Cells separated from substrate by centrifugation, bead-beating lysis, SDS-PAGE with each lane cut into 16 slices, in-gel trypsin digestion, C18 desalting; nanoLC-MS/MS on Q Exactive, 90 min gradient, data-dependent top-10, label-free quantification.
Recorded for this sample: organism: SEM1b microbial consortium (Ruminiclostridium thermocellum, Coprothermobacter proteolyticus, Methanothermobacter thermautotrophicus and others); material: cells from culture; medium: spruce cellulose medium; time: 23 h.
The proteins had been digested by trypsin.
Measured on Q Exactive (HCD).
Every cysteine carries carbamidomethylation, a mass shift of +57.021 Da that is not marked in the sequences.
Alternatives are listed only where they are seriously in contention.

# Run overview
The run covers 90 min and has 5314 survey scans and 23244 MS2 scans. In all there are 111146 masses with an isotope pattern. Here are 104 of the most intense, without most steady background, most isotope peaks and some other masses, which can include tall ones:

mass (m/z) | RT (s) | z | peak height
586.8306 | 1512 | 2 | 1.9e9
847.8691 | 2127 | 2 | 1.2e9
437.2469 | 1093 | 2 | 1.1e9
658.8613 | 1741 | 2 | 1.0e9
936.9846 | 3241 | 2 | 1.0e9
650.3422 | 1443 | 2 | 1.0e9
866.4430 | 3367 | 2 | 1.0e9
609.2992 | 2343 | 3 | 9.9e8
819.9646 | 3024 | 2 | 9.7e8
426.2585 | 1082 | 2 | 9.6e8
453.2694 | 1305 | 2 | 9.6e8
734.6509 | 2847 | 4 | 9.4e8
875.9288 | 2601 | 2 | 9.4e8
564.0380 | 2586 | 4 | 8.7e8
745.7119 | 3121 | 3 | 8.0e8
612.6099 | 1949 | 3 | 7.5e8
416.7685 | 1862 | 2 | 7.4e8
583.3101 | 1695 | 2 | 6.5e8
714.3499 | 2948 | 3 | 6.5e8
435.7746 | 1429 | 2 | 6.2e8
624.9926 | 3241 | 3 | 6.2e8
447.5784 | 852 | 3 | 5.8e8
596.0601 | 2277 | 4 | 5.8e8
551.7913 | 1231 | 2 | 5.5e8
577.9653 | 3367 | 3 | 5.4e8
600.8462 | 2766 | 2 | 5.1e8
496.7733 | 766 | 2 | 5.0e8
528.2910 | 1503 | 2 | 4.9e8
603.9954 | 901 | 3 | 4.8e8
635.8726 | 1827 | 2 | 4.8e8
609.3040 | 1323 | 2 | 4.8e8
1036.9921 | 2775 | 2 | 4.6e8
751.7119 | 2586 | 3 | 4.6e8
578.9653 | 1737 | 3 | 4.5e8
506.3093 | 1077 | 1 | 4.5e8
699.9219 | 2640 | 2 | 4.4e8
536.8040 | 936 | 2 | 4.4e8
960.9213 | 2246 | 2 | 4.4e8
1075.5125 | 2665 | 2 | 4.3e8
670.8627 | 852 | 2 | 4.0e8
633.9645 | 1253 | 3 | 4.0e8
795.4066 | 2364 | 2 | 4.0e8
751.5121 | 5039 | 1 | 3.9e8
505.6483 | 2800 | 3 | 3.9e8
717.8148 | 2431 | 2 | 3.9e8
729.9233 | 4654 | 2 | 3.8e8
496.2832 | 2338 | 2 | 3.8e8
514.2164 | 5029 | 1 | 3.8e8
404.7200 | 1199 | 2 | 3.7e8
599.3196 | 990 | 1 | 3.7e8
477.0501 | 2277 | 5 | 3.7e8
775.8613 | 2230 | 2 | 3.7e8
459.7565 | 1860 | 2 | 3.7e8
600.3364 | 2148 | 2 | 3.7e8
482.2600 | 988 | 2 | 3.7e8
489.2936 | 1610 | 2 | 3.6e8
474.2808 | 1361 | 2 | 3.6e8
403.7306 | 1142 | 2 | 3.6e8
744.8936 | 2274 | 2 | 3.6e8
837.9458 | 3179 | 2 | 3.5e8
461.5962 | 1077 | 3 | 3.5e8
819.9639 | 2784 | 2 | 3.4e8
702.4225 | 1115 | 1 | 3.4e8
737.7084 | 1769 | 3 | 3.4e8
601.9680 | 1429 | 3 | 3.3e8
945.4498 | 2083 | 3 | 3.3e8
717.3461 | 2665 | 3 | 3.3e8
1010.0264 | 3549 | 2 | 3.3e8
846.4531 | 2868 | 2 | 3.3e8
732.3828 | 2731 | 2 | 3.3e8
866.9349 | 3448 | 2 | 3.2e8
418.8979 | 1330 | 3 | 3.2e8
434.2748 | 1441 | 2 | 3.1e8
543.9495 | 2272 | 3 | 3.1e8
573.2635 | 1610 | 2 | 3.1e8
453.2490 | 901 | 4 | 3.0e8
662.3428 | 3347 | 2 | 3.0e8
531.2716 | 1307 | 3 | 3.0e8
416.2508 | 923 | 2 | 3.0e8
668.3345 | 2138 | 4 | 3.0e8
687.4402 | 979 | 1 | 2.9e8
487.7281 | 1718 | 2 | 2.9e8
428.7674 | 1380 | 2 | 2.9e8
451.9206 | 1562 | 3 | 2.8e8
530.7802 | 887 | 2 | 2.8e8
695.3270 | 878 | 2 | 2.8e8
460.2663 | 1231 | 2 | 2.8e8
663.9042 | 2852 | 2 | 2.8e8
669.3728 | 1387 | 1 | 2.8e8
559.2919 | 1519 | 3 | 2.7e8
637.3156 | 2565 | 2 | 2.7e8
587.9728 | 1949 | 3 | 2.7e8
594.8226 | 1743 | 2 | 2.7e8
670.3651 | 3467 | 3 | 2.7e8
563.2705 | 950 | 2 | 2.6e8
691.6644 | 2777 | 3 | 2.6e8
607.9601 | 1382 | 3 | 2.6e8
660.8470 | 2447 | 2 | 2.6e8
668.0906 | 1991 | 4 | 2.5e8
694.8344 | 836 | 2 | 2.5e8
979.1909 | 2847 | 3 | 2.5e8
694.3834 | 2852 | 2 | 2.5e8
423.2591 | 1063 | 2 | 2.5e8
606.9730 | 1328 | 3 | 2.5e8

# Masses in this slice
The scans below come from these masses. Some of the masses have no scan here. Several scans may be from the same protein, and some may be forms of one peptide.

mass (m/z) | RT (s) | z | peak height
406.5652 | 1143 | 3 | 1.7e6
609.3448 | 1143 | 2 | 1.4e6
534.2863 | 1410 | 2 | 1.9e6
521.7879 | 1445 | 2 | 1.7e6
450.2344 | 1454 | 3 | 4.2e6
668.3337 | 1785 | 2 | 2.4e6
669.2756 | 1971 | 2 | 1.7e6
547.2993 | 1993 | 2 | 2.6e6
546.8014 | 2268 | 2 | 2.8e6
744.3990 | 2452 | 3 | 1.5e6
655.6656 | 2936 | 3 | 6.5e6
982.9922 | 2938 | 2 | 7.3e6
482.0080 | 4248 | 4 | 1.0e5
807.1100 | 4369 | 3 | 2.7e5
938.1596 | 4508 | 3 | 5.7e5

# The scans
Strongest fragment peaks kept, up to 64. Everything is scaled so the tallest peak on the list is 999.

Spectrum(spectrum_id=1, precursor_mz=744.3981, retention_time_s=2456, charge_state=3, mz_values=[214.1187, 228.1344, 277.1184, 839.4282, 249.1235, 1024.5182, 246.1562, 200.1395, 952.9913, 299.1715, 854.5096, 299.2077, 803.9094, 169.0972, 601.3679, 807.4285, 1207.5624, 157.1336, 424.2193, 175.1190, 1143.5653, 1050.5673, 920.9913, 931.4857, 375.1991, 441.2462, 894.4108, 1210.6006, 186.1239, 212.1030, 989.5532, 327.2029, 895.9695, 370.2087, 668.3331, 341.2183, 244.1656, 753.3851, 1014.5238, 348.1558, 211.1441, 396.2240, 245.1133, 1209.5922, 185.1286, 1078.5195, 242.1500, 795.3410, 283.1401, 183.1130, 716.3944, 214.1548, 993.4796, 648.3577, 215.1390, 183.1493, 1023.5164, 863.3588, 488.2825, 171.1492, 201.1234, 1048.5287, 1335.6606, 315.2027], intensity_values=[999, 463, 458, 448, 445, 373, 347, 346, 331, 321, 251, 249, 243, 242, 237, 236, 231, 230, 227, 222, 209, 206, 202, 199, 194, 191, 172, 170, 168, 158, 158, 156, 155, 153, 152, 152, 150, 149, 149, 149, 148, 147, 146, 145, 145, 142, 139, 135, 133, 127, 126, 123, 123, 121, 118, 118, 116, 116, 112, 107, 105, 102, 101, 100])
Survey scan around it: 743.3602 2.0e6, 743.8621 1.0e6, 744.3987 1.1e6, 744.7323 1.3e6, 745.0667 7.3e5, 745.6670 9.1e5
Peptide call: AAAINIATGLKEM[+15.9949]SQDLIEAR, 0.99
Matched peaks: 175.12 y1; 186.12 a3; 214.12 b3; 246.16 y2; 299.17 internal AIN; 299.21 a4; 327.20 b4; 341.22 internal INI; 370.21 internal AAIN; 375.20 y3; 424.22 b5-NH3; 441.25 b5; 488.28 y4; 601.37 y5; 668.33 y11(2+); 716.39 y6; 753.39 y13(2+); 803.91 y14(2+); 807.43 y15-CH4SO(2+); 839.43 y15(2+); 895.97 y16(2+); 920.99 y17-CH4SO(2+); 931.49 y8; 952.99 y17(2+); 1014.52 y9-CH4SO; 1078.52 y9; 1143.57 y10-CH4SO; 1207.56 y10; 1335.66 y11

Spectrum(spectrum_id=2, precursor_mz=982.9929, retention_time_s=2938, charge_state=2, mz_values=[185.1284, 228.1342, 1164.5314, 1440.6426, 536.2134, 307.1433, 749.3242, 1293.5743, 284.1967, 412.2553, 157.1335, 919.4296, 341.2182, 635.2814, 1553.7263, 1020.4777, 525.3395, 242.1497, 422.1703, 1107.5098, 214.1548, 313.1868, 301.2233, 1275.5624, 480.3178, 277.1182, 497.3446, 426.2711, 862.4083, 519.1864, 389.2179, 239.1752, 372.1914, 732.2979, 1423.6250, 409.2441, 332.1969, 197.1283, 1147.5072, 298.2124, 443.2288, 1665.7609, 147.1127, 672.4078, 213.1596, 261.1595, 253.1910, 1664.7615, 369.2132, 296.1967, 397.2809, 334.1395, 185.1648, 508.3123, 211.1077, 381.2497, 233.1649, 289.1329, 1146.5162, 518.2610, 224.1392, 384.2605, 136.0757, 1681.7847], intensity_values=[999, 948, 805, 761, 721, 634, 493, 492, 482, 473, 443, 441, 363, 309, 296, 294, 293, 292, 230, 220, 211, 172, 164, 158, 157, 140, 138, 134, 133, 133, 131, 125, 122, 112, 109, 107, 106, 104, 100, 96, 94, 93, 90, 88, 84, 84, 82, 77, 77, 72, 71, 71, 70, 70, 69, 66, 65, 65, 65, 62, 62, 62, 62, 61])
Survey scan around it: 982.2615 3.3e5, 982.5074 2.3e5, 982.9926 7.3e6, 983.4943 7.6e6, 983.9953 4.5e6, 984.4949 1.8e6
Peptide call: ALVQLFEGSTGLNVNDCK, 0.75
Matched peaks: 147.11 y1; 157.13 a2; 185.13 b2; 185.16 internal LV-CO; 213.16 internal LV; 214.15 internal QL-CO; 228.13 internal VQ; 233.16 internal LF-CO; 242.15 internal QL; 261.16 internal LF; 277.12 internal FE; 284.20 b3; 289.13 y2-H2O; 307.14 y2; 334.14 internal FEG; 341.22 internal LVQ; 384.26 a4; 389.22 internal QLF; 412.26 b4; 422.17 y3; 497.34 a5; 508.31 b5-NH3; 518.26 internal QLFE; 519.19 y4-NH3; 525.34 b5; 536.21 y4; 635.28 y5; 672.41 b6; 732.30 y6-NH3; 749.32 y6; 862.41 y7; 919.43 y8; 1020.48 y9; 1107.51 y10; 1146.52 y11-H2O; 1147.51 y11-NH3; 1164.53 y11; 1275.56 y12-H2O; 1293.57 y12; 1423.63 y13-NH3; 1440.64 y13; 1553.73 y14; 1664.76 y15-NH3; 1665.76 y15-NH3 iso1; 1681.78 y15

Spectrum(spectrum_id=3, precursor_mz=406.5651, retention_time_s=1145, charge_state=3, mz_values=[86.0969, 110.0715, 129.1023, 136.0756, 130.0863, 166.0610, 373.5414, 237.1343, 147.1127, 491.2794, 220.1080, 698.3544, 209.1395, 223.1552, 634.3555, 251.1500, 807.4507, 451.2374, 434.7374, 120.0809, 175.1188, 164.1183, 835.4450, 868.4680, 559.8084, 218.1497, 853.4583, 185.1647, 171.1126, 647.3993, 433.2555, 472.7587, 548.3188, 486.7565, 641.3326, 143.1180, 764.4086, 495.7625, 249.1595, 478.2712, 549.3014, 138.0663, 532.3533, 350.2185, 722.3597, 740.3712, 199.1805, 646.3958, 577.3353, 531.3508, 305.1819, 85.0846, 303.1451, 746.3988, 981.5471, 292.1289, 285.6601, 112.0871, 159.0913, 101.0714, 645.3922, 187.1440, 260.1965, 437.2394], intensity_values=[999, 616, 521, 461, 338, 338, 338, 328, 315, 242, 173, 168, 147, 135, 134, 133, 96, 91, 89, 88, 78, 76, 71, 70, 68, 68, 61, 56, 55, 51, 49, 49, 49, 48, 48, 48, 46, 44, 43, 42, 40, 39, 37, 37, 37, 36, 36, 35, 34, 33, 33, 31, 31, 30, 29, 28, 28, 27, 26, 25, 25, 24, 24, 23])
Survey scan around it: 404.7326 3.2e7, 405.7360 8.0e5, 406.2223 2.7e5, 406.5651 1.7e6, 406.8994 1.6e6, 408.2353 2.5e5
Peptide call: VHLYRPFSAK, 0.99
Matched peaks: 86.10 L/I immonium; 110.07 H immonium; 112.09 R-NH3 immonium; 120.08 F immonium; 129.10 y1-H2O; 130.09 y1-NH3; 136.08 Y immonium; 147.11 y1; 209.14 a2; 218.15 y2; 223.16 internal HL-CO; 237.13 b2; 251.15 internal HL; 305.18 y3; 350.22 b3; 373.54 y9(3+); 433.26 internal LYR; 434.74 y7(2+); 491.28 y8(2+); 549.30 y5; 559.81 y9(2+); 868.47 y7; 981.55 y8

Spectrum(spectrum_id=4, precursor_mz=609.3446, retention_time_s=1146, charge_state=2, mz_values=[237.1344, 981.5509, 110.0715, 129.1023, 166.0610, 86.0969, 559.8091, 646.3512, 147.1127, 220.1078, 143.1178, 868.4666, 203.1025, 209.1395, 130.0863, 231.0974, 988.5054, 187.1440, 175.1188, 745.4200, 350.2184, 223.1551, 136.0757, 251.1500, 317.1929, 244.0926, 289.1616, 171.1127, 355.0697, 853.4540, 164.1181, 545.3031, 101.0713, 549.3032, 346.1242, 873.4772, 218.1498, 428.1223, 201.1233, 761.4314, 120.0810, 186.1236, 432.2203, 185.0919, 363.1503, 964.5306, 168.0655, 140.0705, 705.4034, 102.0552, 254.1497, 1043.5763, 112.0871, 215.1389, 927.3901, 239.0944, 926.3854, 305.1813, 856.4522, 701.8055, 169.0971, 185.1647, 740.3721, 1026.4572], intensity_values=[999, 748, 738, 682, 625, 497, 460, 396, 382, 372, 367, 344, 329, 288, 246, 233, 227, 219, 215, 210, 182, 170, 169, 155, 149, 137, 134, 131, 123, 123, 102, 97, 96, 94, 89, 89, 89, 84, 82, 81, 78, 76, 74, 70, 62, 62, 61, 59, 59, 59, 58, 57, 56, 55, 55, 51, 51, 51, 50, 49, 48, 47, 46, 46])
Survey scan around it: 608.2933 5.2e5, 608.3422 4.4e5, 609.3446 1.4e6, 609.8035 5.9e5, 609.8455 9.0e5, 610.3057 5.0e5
The same neutral mass as scan 3, at another charge and at about the same time. The peaks in common include that scan's b3, y1, y2, y3, y5, y7, y8 and y9(2+).
Peptide call: VHLYRPFSAK, 0.99
Matched peaks: 86.10 L/I immonium; 110.07 H immonium; 112.09 R-NH3 immonium; 120.08 F immonium; 129.10 y1-H2O; 130.09 y1-NH3; 136.08 Y immonium; 147.11 y1; 201.12 y2-NH3; 209.14 a2; 218.15 y2; 223.16 internal HL-CO; 237.13 b2; 251.15 internal HL; 305.18 y3; 350.22 b3; 549.30 y5; 559.81 y9(2+); 705.40 y6; 868.47 y7; 964.53 y8-NH3; 981.55 y8

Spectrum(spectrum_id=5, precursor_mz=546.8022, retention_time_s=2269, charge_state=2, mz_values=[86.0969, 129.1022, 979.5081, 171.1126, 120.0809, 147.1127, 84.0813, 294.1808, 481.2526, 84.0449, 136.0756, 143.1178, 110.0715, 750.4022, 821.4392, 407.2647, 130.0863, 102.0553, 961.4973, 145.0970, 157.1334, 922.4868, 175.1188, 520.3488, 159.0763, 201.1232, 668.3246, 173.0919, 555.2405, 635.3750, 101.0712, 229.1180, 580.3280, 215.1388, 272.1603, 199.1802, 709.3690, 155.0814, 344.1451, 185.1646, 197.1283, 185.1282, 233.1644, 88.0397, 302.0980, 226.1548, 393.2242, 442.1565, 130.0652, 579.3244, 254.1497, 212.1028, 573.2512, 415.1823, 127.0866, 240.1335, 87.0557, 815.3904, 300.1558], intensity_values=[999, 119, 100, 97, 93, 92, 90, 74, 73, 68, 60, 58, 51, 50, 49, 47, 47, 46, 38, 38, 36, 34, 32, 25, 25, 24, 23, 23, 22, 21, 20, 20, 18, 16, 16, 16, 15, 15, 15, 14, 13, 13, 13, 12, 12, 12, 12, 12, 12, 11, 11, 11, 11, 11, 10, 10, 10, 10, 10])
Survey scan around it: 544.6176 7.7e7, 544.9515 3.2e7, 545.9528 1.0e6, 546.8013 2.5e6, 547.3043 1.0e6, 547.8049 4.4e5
Peptide call: IGTADDILFK, 0.99
Matched peaks: 84.08 K-NH3 immonium; 86.10 L/I immonium; 88.04 D immonium; 120.08 F immonium; 129.10 y1-H2O; 130.09 y1-NH3; 143.12 a2; 145.10 internal TA-CO; 147.11 y1; 155.08 internal TA-H2O; 159.08 internal GT; 171.11 b2; 173.09 internal TA; 201.12 internal DI-CO; 229.12 internal DI; 254.15 b3-H2O; 272.16 b3; 294.18 y2; 302.10 internal ADD; 344.15 internal DDI; 407.26 y3; 415.18 internal ADDI; 481.25 y9-H2O(2+); 520.35 y4; 555.24 b6-H2O; 573.25 b6; 635.38 y5; 668.32 b7-H2O; 750.40 y6; 821.44 y7; 922.49 y8; 961.50 y9-H2O; 979.51 y9

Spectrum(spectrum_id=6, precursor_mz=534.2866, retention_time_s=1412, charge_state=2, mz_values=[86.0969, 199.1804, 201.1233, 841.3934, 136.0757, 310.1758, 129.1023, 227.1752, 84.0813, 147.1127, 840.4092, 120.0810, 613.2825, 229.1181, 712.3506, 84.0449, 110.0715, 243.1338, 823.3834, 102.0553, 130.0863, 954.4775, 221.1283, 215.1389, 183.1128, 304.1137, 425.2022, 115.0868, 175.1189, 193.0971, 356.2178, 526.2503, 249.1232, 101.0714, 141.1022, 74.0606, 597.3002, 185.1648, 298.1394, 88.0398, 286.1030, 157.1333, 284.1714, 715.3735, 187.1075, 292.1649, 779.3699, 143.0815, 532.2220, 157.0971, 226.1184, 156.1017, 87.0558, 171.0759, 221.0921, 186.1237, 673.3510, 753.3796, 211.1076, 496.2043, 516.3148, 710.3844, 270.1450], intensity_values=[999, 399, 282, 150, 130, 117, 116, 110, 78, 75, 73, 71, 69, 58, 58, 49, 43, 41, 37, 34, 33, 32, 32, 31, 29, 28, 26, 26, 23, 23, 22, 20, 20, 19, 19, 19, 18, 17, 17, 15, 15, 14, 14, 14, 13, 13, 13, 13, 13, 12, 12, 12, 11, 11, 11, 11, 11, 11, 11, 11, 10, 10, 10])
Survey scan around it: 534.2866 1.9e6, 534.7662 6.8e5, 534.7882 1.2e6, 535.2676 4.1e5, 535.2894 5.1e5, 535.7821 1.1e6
Peptide call: IIEVSTDYK, 0.99
Matched peaks: 74.06 T immonium; 84.04 E-H2O immonium; 84.08 K-NH3 immonium; 86.10 L/I immonium; 88.04 D immonium; 102.06 E immonium; 129.10 y1-H2O; 130.09 y1-NH3; 136.08 Y immonium; 147.11 y1; 187.11 internal VS; 199.18 a2; 201.12 internal EV-CO; 211.11 internal EV-H2O; 215.14 internal IE-CO; 227.18 b2; 229.12 internal EV; 243.13 internal IE; 286.10 internal STD-H2O; 292.16 y2-H2O; 298.14 y5-H2O(2+); 304.11 internal STD; 310.18 y2; 356.22 b3; 425.20 y3; 526.25 y4; 613.28 y5; 712.35 y6; 823.38 y7-H2O; 841.39 y7; 954.48 y8

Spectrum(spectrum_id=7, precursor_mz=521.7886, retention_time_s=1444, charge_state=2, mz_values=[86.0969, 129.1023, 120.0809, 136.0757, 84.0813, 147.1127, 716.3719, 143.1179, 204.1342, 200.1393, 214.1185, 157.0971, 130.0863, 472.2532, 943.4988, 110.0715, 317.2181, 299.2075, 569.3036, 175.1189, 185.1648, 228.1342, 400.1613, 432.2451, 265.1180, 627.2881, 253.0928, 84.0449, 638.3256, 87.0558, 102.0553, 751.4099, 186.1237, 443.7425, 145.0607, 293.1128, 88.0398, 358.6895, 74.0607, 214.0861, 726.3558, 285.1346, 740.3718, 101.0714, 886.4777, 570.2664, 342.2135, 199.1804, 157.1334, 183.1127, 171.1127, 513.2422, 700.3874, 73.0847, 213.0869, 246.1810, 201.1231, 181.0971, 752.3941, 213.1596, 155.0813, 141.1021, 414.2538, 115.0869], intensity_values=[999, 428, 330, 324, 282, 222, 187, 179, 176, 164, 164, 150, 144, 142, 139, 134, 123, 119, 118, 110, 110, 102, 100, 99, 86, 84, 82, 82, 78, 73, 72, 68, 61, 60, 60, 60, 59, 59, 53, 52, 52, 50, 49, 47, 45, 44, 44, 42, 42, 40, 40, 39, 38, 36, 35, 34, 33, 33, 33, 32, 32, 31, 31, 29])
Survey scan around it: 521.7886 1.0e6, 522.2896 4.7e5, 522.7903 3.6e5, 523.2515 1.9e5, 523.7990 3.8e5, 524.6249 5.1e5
Peptide call: VGGIFHDIGK, 0.99
Matched peaks: 84.08 K-NH3 immonium; 86.10 L/I immonium; 88.04 D immonium; 110.07 H immonium; 120.08 F immonium; 129.10 a2; 130.09 y1-NH3; 143.12 internal GI-CO; 147.11 y1; 157.10 b2; 171.11 internal GI; 186.12 a3; 204.13 y2; 214.12 b3; 228.13 internal GGI; 253.09 internal HD; 285.13 internal FH; 299.21 y3-H2O; 317.22 y3; 358.69 y6(2+); 400.16 internal FHD; 432.25 y4; 443.74 y8(2+); 472.25 y9(2+); 513.24 internal IFHD; 569.30 y5; 716.37 y6; 726.36 b7; 886.48 y8; 943.50 y9

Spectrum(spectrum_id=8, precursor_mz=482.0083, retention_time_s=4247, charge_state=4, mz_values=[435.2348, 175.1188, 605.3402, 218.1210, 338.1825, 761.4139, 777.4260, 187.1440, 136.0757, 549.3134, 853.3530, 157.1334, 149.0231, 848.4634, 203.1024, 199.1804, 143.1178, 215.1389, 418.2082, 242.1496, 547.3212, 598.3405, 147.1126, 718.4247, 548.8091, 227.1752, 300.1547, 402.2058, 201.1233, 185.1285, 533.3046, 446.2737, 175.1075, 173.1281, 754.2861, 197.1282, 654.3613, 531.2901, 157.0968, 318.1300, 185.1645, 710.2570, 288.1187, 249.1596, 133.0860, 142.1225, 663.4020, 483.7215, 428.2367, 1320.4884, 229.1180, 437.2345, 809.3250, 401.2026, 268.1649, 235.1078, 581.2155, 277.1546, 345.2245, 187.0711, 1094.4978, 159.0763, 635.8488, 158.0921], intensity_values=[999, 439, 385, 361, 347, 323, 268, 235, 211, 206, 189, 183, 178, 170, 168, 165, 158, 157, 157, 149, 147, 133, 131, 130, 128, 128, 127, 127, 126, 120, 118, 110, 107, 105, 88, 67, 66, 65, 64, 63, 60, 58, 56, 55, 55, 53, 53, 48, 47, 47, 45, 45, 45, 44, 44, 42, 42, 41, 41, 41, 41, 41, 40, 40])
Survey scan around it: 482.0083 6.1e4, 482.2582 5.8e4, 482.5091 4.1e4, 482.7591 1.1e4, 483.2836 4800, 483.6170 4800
Peptide call: no peptide assigned

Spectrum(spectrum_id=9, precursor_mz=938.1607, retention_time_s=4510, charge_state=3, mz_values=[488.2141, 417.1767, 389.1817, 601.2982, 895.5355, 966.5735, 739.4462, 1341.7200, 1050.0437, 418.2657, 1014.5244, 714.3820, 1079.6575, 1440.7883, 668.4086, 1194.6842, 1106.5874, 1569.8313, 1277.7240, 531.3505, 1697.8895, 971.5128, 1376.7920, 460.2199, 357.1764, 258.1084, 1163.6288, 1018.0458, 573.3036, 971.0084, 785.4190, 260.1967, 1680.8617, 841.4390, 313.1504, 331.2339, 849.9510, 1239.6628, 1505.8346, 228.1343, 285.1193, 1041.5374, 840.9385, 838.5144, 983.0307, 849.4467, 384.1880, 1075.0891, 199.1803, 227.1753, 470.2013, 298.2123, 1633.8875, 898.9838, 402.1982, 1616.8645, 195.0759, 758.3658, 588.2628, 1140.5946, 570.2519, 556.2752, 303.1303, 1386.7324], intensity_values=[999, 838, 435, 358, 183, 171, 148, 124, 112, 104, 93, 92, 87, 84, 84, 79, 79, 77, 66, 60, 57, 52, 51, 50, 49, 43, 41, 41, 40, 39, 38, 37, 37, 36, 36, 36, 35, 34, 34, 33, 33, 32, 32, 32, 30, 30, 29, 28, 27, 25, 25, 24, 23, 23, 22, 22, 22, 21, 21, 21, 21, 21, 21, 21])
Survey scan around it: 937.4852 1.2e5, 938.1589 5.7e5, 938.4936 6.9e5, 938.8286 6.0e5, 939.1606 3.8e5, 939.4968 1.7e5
Peptide call: [-17.0265]-QTGFALLASGSVQEVM[+15.9949]DLAGVAHLSAIK, 0.99
Matched peaks: 195.08 b2-H2O; 199.18 internal LL-CO; 227.18 internal LL; 228.13 internal VQ; 258.11 internal QE; 260.20 y2; 298.21 internal ALL; 303.13 internal ASGS; 331.23 y3; 357.18 internal VQE; 389.18 a4; 417.18 b4; 418.27 y4; 460.22 a5; 470.20 b5-H2O; 488.21 b5; 531.35 y5; 573.30 a6; 601.30 b6; 668.41 y6; 714.38 b7; 739.45 y7; 785.42 b8; 838.51 y8; 840.94 y16-NH3(2+); 841.44 y16-NH3(2+) iso1; 849.45 y16(2+); 849.95 y16(2+) iso1; 895.54 y9; 898.98 y17(2+); 966.57 y10; 971.01 y19(2+); 971.51 y19(2+) iso1; 1014.52 y20(2+); 1018.05 y21-CH4SO(2+); 1041.54 y21-NH3(2+); 1050.04 y21(2+); 1079.66 y11; 1106.59 y22(2+); 1194.68 y12; 1277.72 y13-CH4SO; 1341.72 y13; 1376.79 y14-CH4SO; 1440.79 y14; 1505.83 y15-CH4SO; 1569.83 y15; 1633.89 y16-CH4SO; 1680.86 y16-NH3; 1697.89 y16

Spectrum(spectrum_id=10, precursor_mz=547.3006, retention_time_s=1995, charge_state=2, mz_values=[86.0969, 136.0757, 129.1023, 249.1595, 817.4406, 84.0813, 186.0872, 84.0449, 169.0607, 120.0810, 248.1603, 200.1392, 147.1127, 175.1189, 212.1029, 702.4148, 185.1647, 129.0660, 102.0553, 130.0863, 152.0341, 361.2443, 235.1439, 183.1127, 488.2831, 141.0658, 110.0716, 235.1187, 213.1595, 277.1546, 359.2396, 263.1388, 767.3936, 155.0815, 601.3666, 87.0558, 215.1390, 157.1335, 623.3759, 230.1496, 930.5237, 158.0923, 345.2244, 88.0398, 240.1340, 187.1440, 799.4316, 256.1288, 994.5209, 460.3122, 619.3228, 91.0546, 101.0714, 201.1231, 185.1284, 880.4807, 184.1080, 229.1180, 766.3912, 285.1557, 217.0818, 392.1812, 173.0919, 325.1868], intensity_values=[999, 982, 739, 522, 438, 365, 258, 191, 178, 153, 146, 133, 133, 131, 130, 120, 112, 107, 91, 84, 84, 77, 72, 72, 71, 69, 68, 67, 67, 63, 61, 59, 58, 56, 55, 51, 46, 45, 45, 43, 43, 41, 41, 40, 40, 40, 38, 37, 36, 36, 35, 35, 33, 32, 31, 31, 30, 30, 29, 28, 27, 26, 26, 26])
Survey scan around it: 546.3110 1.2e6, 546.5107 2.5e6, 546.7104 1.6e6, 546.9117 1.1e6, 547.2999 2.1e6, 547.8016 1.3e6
Peptide call: YIDTIEALR, 0.99
Matched peaks: 84.04 E-H2O immonium; 86.10 L/I immonium; 88.04 D immonium; 102.06 E immonium; 136.08 Y immonium; 157.13 internal AL-CO; 158.09 y1-NH3; 175.12 y1; 185.13 internal AL; 187.14 internal TI-CO; 201.12 internal ID-CO; 215.14 internal TI; 217.08 internal DT; 229.12 internal ID; 249.16 a2; 277.15 b2; 359.24 y3; 392.18 b3; 488.28 y4; 601.37 y5; 702.41 y6; 799.43 y7-H2O; 817.44 y7; 930.52 y8
Probably co-isolated: GQVLAKPGTITPHTKFEAEVYVLTK (5+), giving 147.11 y1; 186.09 b2; 248.16 y2; 285.16 b3; 361.24 y3; 460.31 y4; 623.38 y5

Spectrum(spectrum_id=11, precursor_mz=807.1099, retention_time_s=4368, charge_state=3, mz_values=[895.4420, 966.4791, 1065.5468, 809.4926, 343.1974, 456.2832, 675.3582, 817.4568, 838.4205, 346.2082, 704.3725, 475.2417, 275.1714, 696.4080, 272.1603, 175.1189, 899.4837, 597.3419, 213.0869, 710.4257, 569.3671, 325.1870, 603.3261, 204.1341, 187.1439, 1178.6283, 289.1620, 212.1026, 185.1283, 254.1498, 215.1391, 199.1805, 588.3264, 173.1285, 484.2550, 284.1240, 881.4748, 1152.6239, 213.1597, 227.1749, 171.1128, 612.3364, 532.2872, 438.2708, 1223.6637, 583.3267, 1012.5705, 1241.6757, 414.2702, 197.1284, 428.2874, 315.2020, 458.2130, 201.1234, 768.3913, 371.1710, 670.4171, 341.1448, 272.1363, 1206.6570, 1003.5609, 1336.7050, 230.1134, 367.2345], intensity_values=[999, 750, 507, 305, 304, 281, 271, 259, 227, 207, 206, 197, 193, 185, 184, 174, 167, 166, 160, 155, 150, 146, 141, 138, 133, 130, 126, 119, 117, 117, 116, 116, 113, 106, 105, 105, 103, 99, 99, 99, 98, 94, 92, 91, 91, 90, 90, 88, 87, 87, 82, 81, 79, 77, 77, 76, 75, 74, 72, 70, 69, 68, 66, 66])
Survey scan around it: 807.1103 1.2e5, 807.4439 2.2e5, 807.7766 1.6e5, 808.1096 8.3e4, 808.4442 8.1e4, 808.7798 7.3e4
Peptide call: IASAILTGN[+0.9840]GIASAIVAGYSLWNR, 0.95
Matched peaks: 171.11 internal GI; 173.13 internal SL-CO; 175.12 y1; 185.13 b2; 187.14 internal LT-CO; 197.13 internal LT-H2O; 199.18 internal IL-CO; 201.12 internal SL; 212.10 internal ASA-H2O; 213.16 internal IV; 215.14 internal LT; 227.17 internal IL; 230.11 internal ASA; 254.15 b3-H2O; 272.14 y2-NH3; 272.16 b3; 289.16 y2; 315.20 a4; 325.19 b4-H2O; 343.20 b4; 428.29 a5; 438.27 b5-H2O; 456.28 b5; 458.21 y3-NH3; 475.24 y3; 569.37 b6; 588.33 y4; 670.42 b7; 675.36 y5; 704.37 y13(2+); 838.42 y6; 881.47 b10-H2O; 895.44 y7; 899.48 b10; 966.48 y8; 1012.57 b11; 1065.55 y9; 1152.62 b13-H2O; 1178.63 y10; 1223.66 b14-H2O; 1241.68 b14; 1336.71 y12

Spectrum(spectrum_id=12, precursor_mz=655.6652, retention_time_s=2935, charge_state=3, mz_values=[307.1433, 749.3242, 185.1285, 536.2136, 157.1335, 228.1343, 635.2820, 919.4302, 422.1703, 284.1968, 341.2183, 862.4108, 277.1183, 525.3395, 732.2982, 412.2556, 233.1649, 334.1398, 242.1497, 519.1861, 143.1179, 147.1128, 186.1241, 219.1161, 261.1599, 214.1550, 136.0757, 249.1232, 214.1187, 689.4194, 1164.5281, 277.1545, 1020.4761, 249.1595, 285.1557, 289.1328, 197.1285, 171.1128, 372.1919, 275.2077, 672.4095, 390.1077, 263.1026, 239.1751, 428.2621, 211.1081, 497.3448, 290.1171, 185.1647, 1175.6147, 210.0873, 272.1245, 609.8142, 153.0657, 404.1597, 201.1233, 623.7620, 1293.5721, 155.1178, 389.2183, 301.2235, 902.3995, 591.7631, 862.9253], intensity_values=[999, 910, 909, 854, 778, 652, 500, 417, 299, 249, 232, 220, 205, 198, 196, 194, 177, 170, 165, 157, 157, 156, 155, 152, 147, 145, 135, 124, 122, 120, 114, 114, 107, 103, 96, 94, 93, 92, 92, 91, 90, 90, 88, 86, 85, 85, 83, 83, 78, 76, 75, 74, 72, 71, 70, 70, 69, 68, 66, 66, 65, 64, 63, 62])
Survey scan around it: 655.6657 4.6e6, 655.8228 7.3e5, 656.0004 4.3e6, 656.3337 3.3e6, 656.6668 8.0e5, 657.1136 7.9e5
Peptide call: ALVQLFEGSTGLNVNDCK, 0.75
Matched peaks: 143.12 internal GL-CO; 147.11 y1; 157.13 a2; 171.11 internal GL; 185.13 b2; 186.12 internal NV-CO; 214.12 internal NV; 214.16 internal QL-CO; 228.13 internal VQ; 233.16 internal LF-CO; 242.15 internal QL; 249.12 internal FE-CO; 261.16 internal LF; 277.12 internal FE; 284.20 b3; 285.16 internal GLN; 289.13 y2-H2O; 290.12 y2-NH3; 307.14 y2; 334.14 internal FEG; 341.22 internal LVQ; 389.22 internal QLF; 390.11 internal NDC; 404.16 y3-H2O; 412.26 b4; 422.17 y3; 497.34 a5; 519.19 y4-NH3; 525.34 b5; 536.21 y4; 635.28 y5; 672.41 b6; 732.30 y6-NH3; 749.32 y6; 862.41 y7; 902.40 y8-NH3; 919.43 y8; 1020.48 y9; 1164.53 y11; 1293.57 y12

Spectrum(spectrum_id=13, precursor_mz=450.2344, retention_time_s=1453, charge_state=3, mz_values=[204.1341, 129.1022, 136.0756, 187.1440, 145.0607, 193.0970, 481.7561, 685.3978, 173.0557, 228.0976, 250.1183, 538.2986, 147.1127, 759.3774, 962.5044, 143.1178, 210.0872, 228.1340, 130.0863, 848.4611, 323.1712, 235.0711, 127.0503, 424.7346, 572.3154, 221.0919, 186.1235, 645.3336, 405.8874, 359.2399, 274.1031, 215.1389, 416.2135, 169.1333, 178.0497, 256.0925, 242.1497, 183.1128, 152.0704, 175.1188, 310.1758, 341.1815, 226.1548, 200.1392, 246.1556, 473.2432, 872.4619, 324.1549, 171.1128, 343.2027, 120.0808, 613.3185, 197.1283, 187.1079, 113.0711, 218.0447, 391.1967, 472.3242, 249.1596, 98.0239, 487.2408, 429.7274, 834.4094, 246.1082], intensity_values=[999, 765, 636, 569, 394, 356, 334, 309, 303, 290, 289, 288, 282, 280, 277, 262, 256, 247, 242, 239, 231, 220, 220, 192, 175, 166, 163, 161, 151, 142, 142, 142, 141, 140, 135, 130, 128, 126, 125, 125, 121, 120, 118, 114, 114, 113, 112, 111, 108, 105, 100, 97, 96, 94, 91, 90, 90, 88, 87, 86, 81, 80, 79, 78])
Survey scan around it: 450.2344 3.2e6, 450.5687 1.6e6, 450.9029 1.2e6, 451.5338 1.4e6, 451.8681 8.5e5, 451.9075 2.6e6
Peptide call: no peptide assigned

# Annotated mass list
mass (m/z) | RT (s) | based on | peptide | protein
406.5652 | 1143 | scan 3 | VHLYRPFSAK | Pyruvate-ferredoxin/flavodoxin oxidoreductase (A0A1H2UW66)
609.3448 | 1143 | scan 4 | VHLYRPFSAK | Pyruvate-ferredoxin/flavodoxin oxidoreductase (A0A1H2UW66)
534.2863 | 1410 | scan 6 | IIEVSTDYK | Stage 0 sporulation protein A homolog (A3DDD1)
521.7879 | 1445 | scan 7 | VGGIFHDIGK | Stage 0 sporulation protein A homolog (A3DDD1)
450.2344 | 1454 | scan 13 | no label | -
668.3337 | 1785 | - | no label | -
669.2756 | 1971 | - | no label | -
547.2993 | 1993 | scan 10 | YIDTIEALR | Stage 0 sporulation protein A homolog (A3DDD1)
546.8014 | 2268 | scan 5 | IGTADDILFK | Stage 0 sporulation protein A homolog (A3DDD1)
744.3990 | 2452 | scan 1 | AAAINIATGLKEM[+15.9949]SQDLIEAR | YD repeat-containing protein (A3DF76)
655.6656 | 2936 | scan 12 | ALVQLFEGSTGLNVNDCK (uncertain) | -
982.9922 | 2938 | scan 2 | ALVQLFEGSTGLNVNDCK (uncertain) | -
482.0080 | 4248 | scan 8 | no label | -
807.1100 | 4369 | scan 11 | IASAILTGN[+0.9840]GIASAIVAGYSLWNR | YD repeat-containing protein (A3DF76)
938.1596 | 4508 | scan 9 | [-17.0265]-QTGFALLASGSVQEVM[+15.9949]DLAGVAHLSAIK | Pyruvate-ferredoxin/flavodoxin oxidoreductase (A0A1H2UW66)

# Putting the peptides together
- Scans 1 and 11: 2 peptides of YD repeat-containing protein (Cthe_1373, A3DF76, Acetivibrio thermocellus). These scans cover residues 57-77 and 103-126 of its 1917 residues.
- Scans 3, 4 and 9: 2 peptides of Pyruvate-ferredoxin/flavodoxin oxidoreductase (SAMN05660923_00950, A0A1H2UW66, Tepidimicrobium xylanilyticum). These scans cover residues 135-162 and 302-311 of its 1181 residues.
- Scans 5, 6, 7 and 10: 4 peptides of Stage 0 sporulation protein A homolog (Cthe_0725, A3DDD1, Acetivibrio thermocellus). These scans cover residues 5-13, 304-312 and 352-371 of its 498 residues.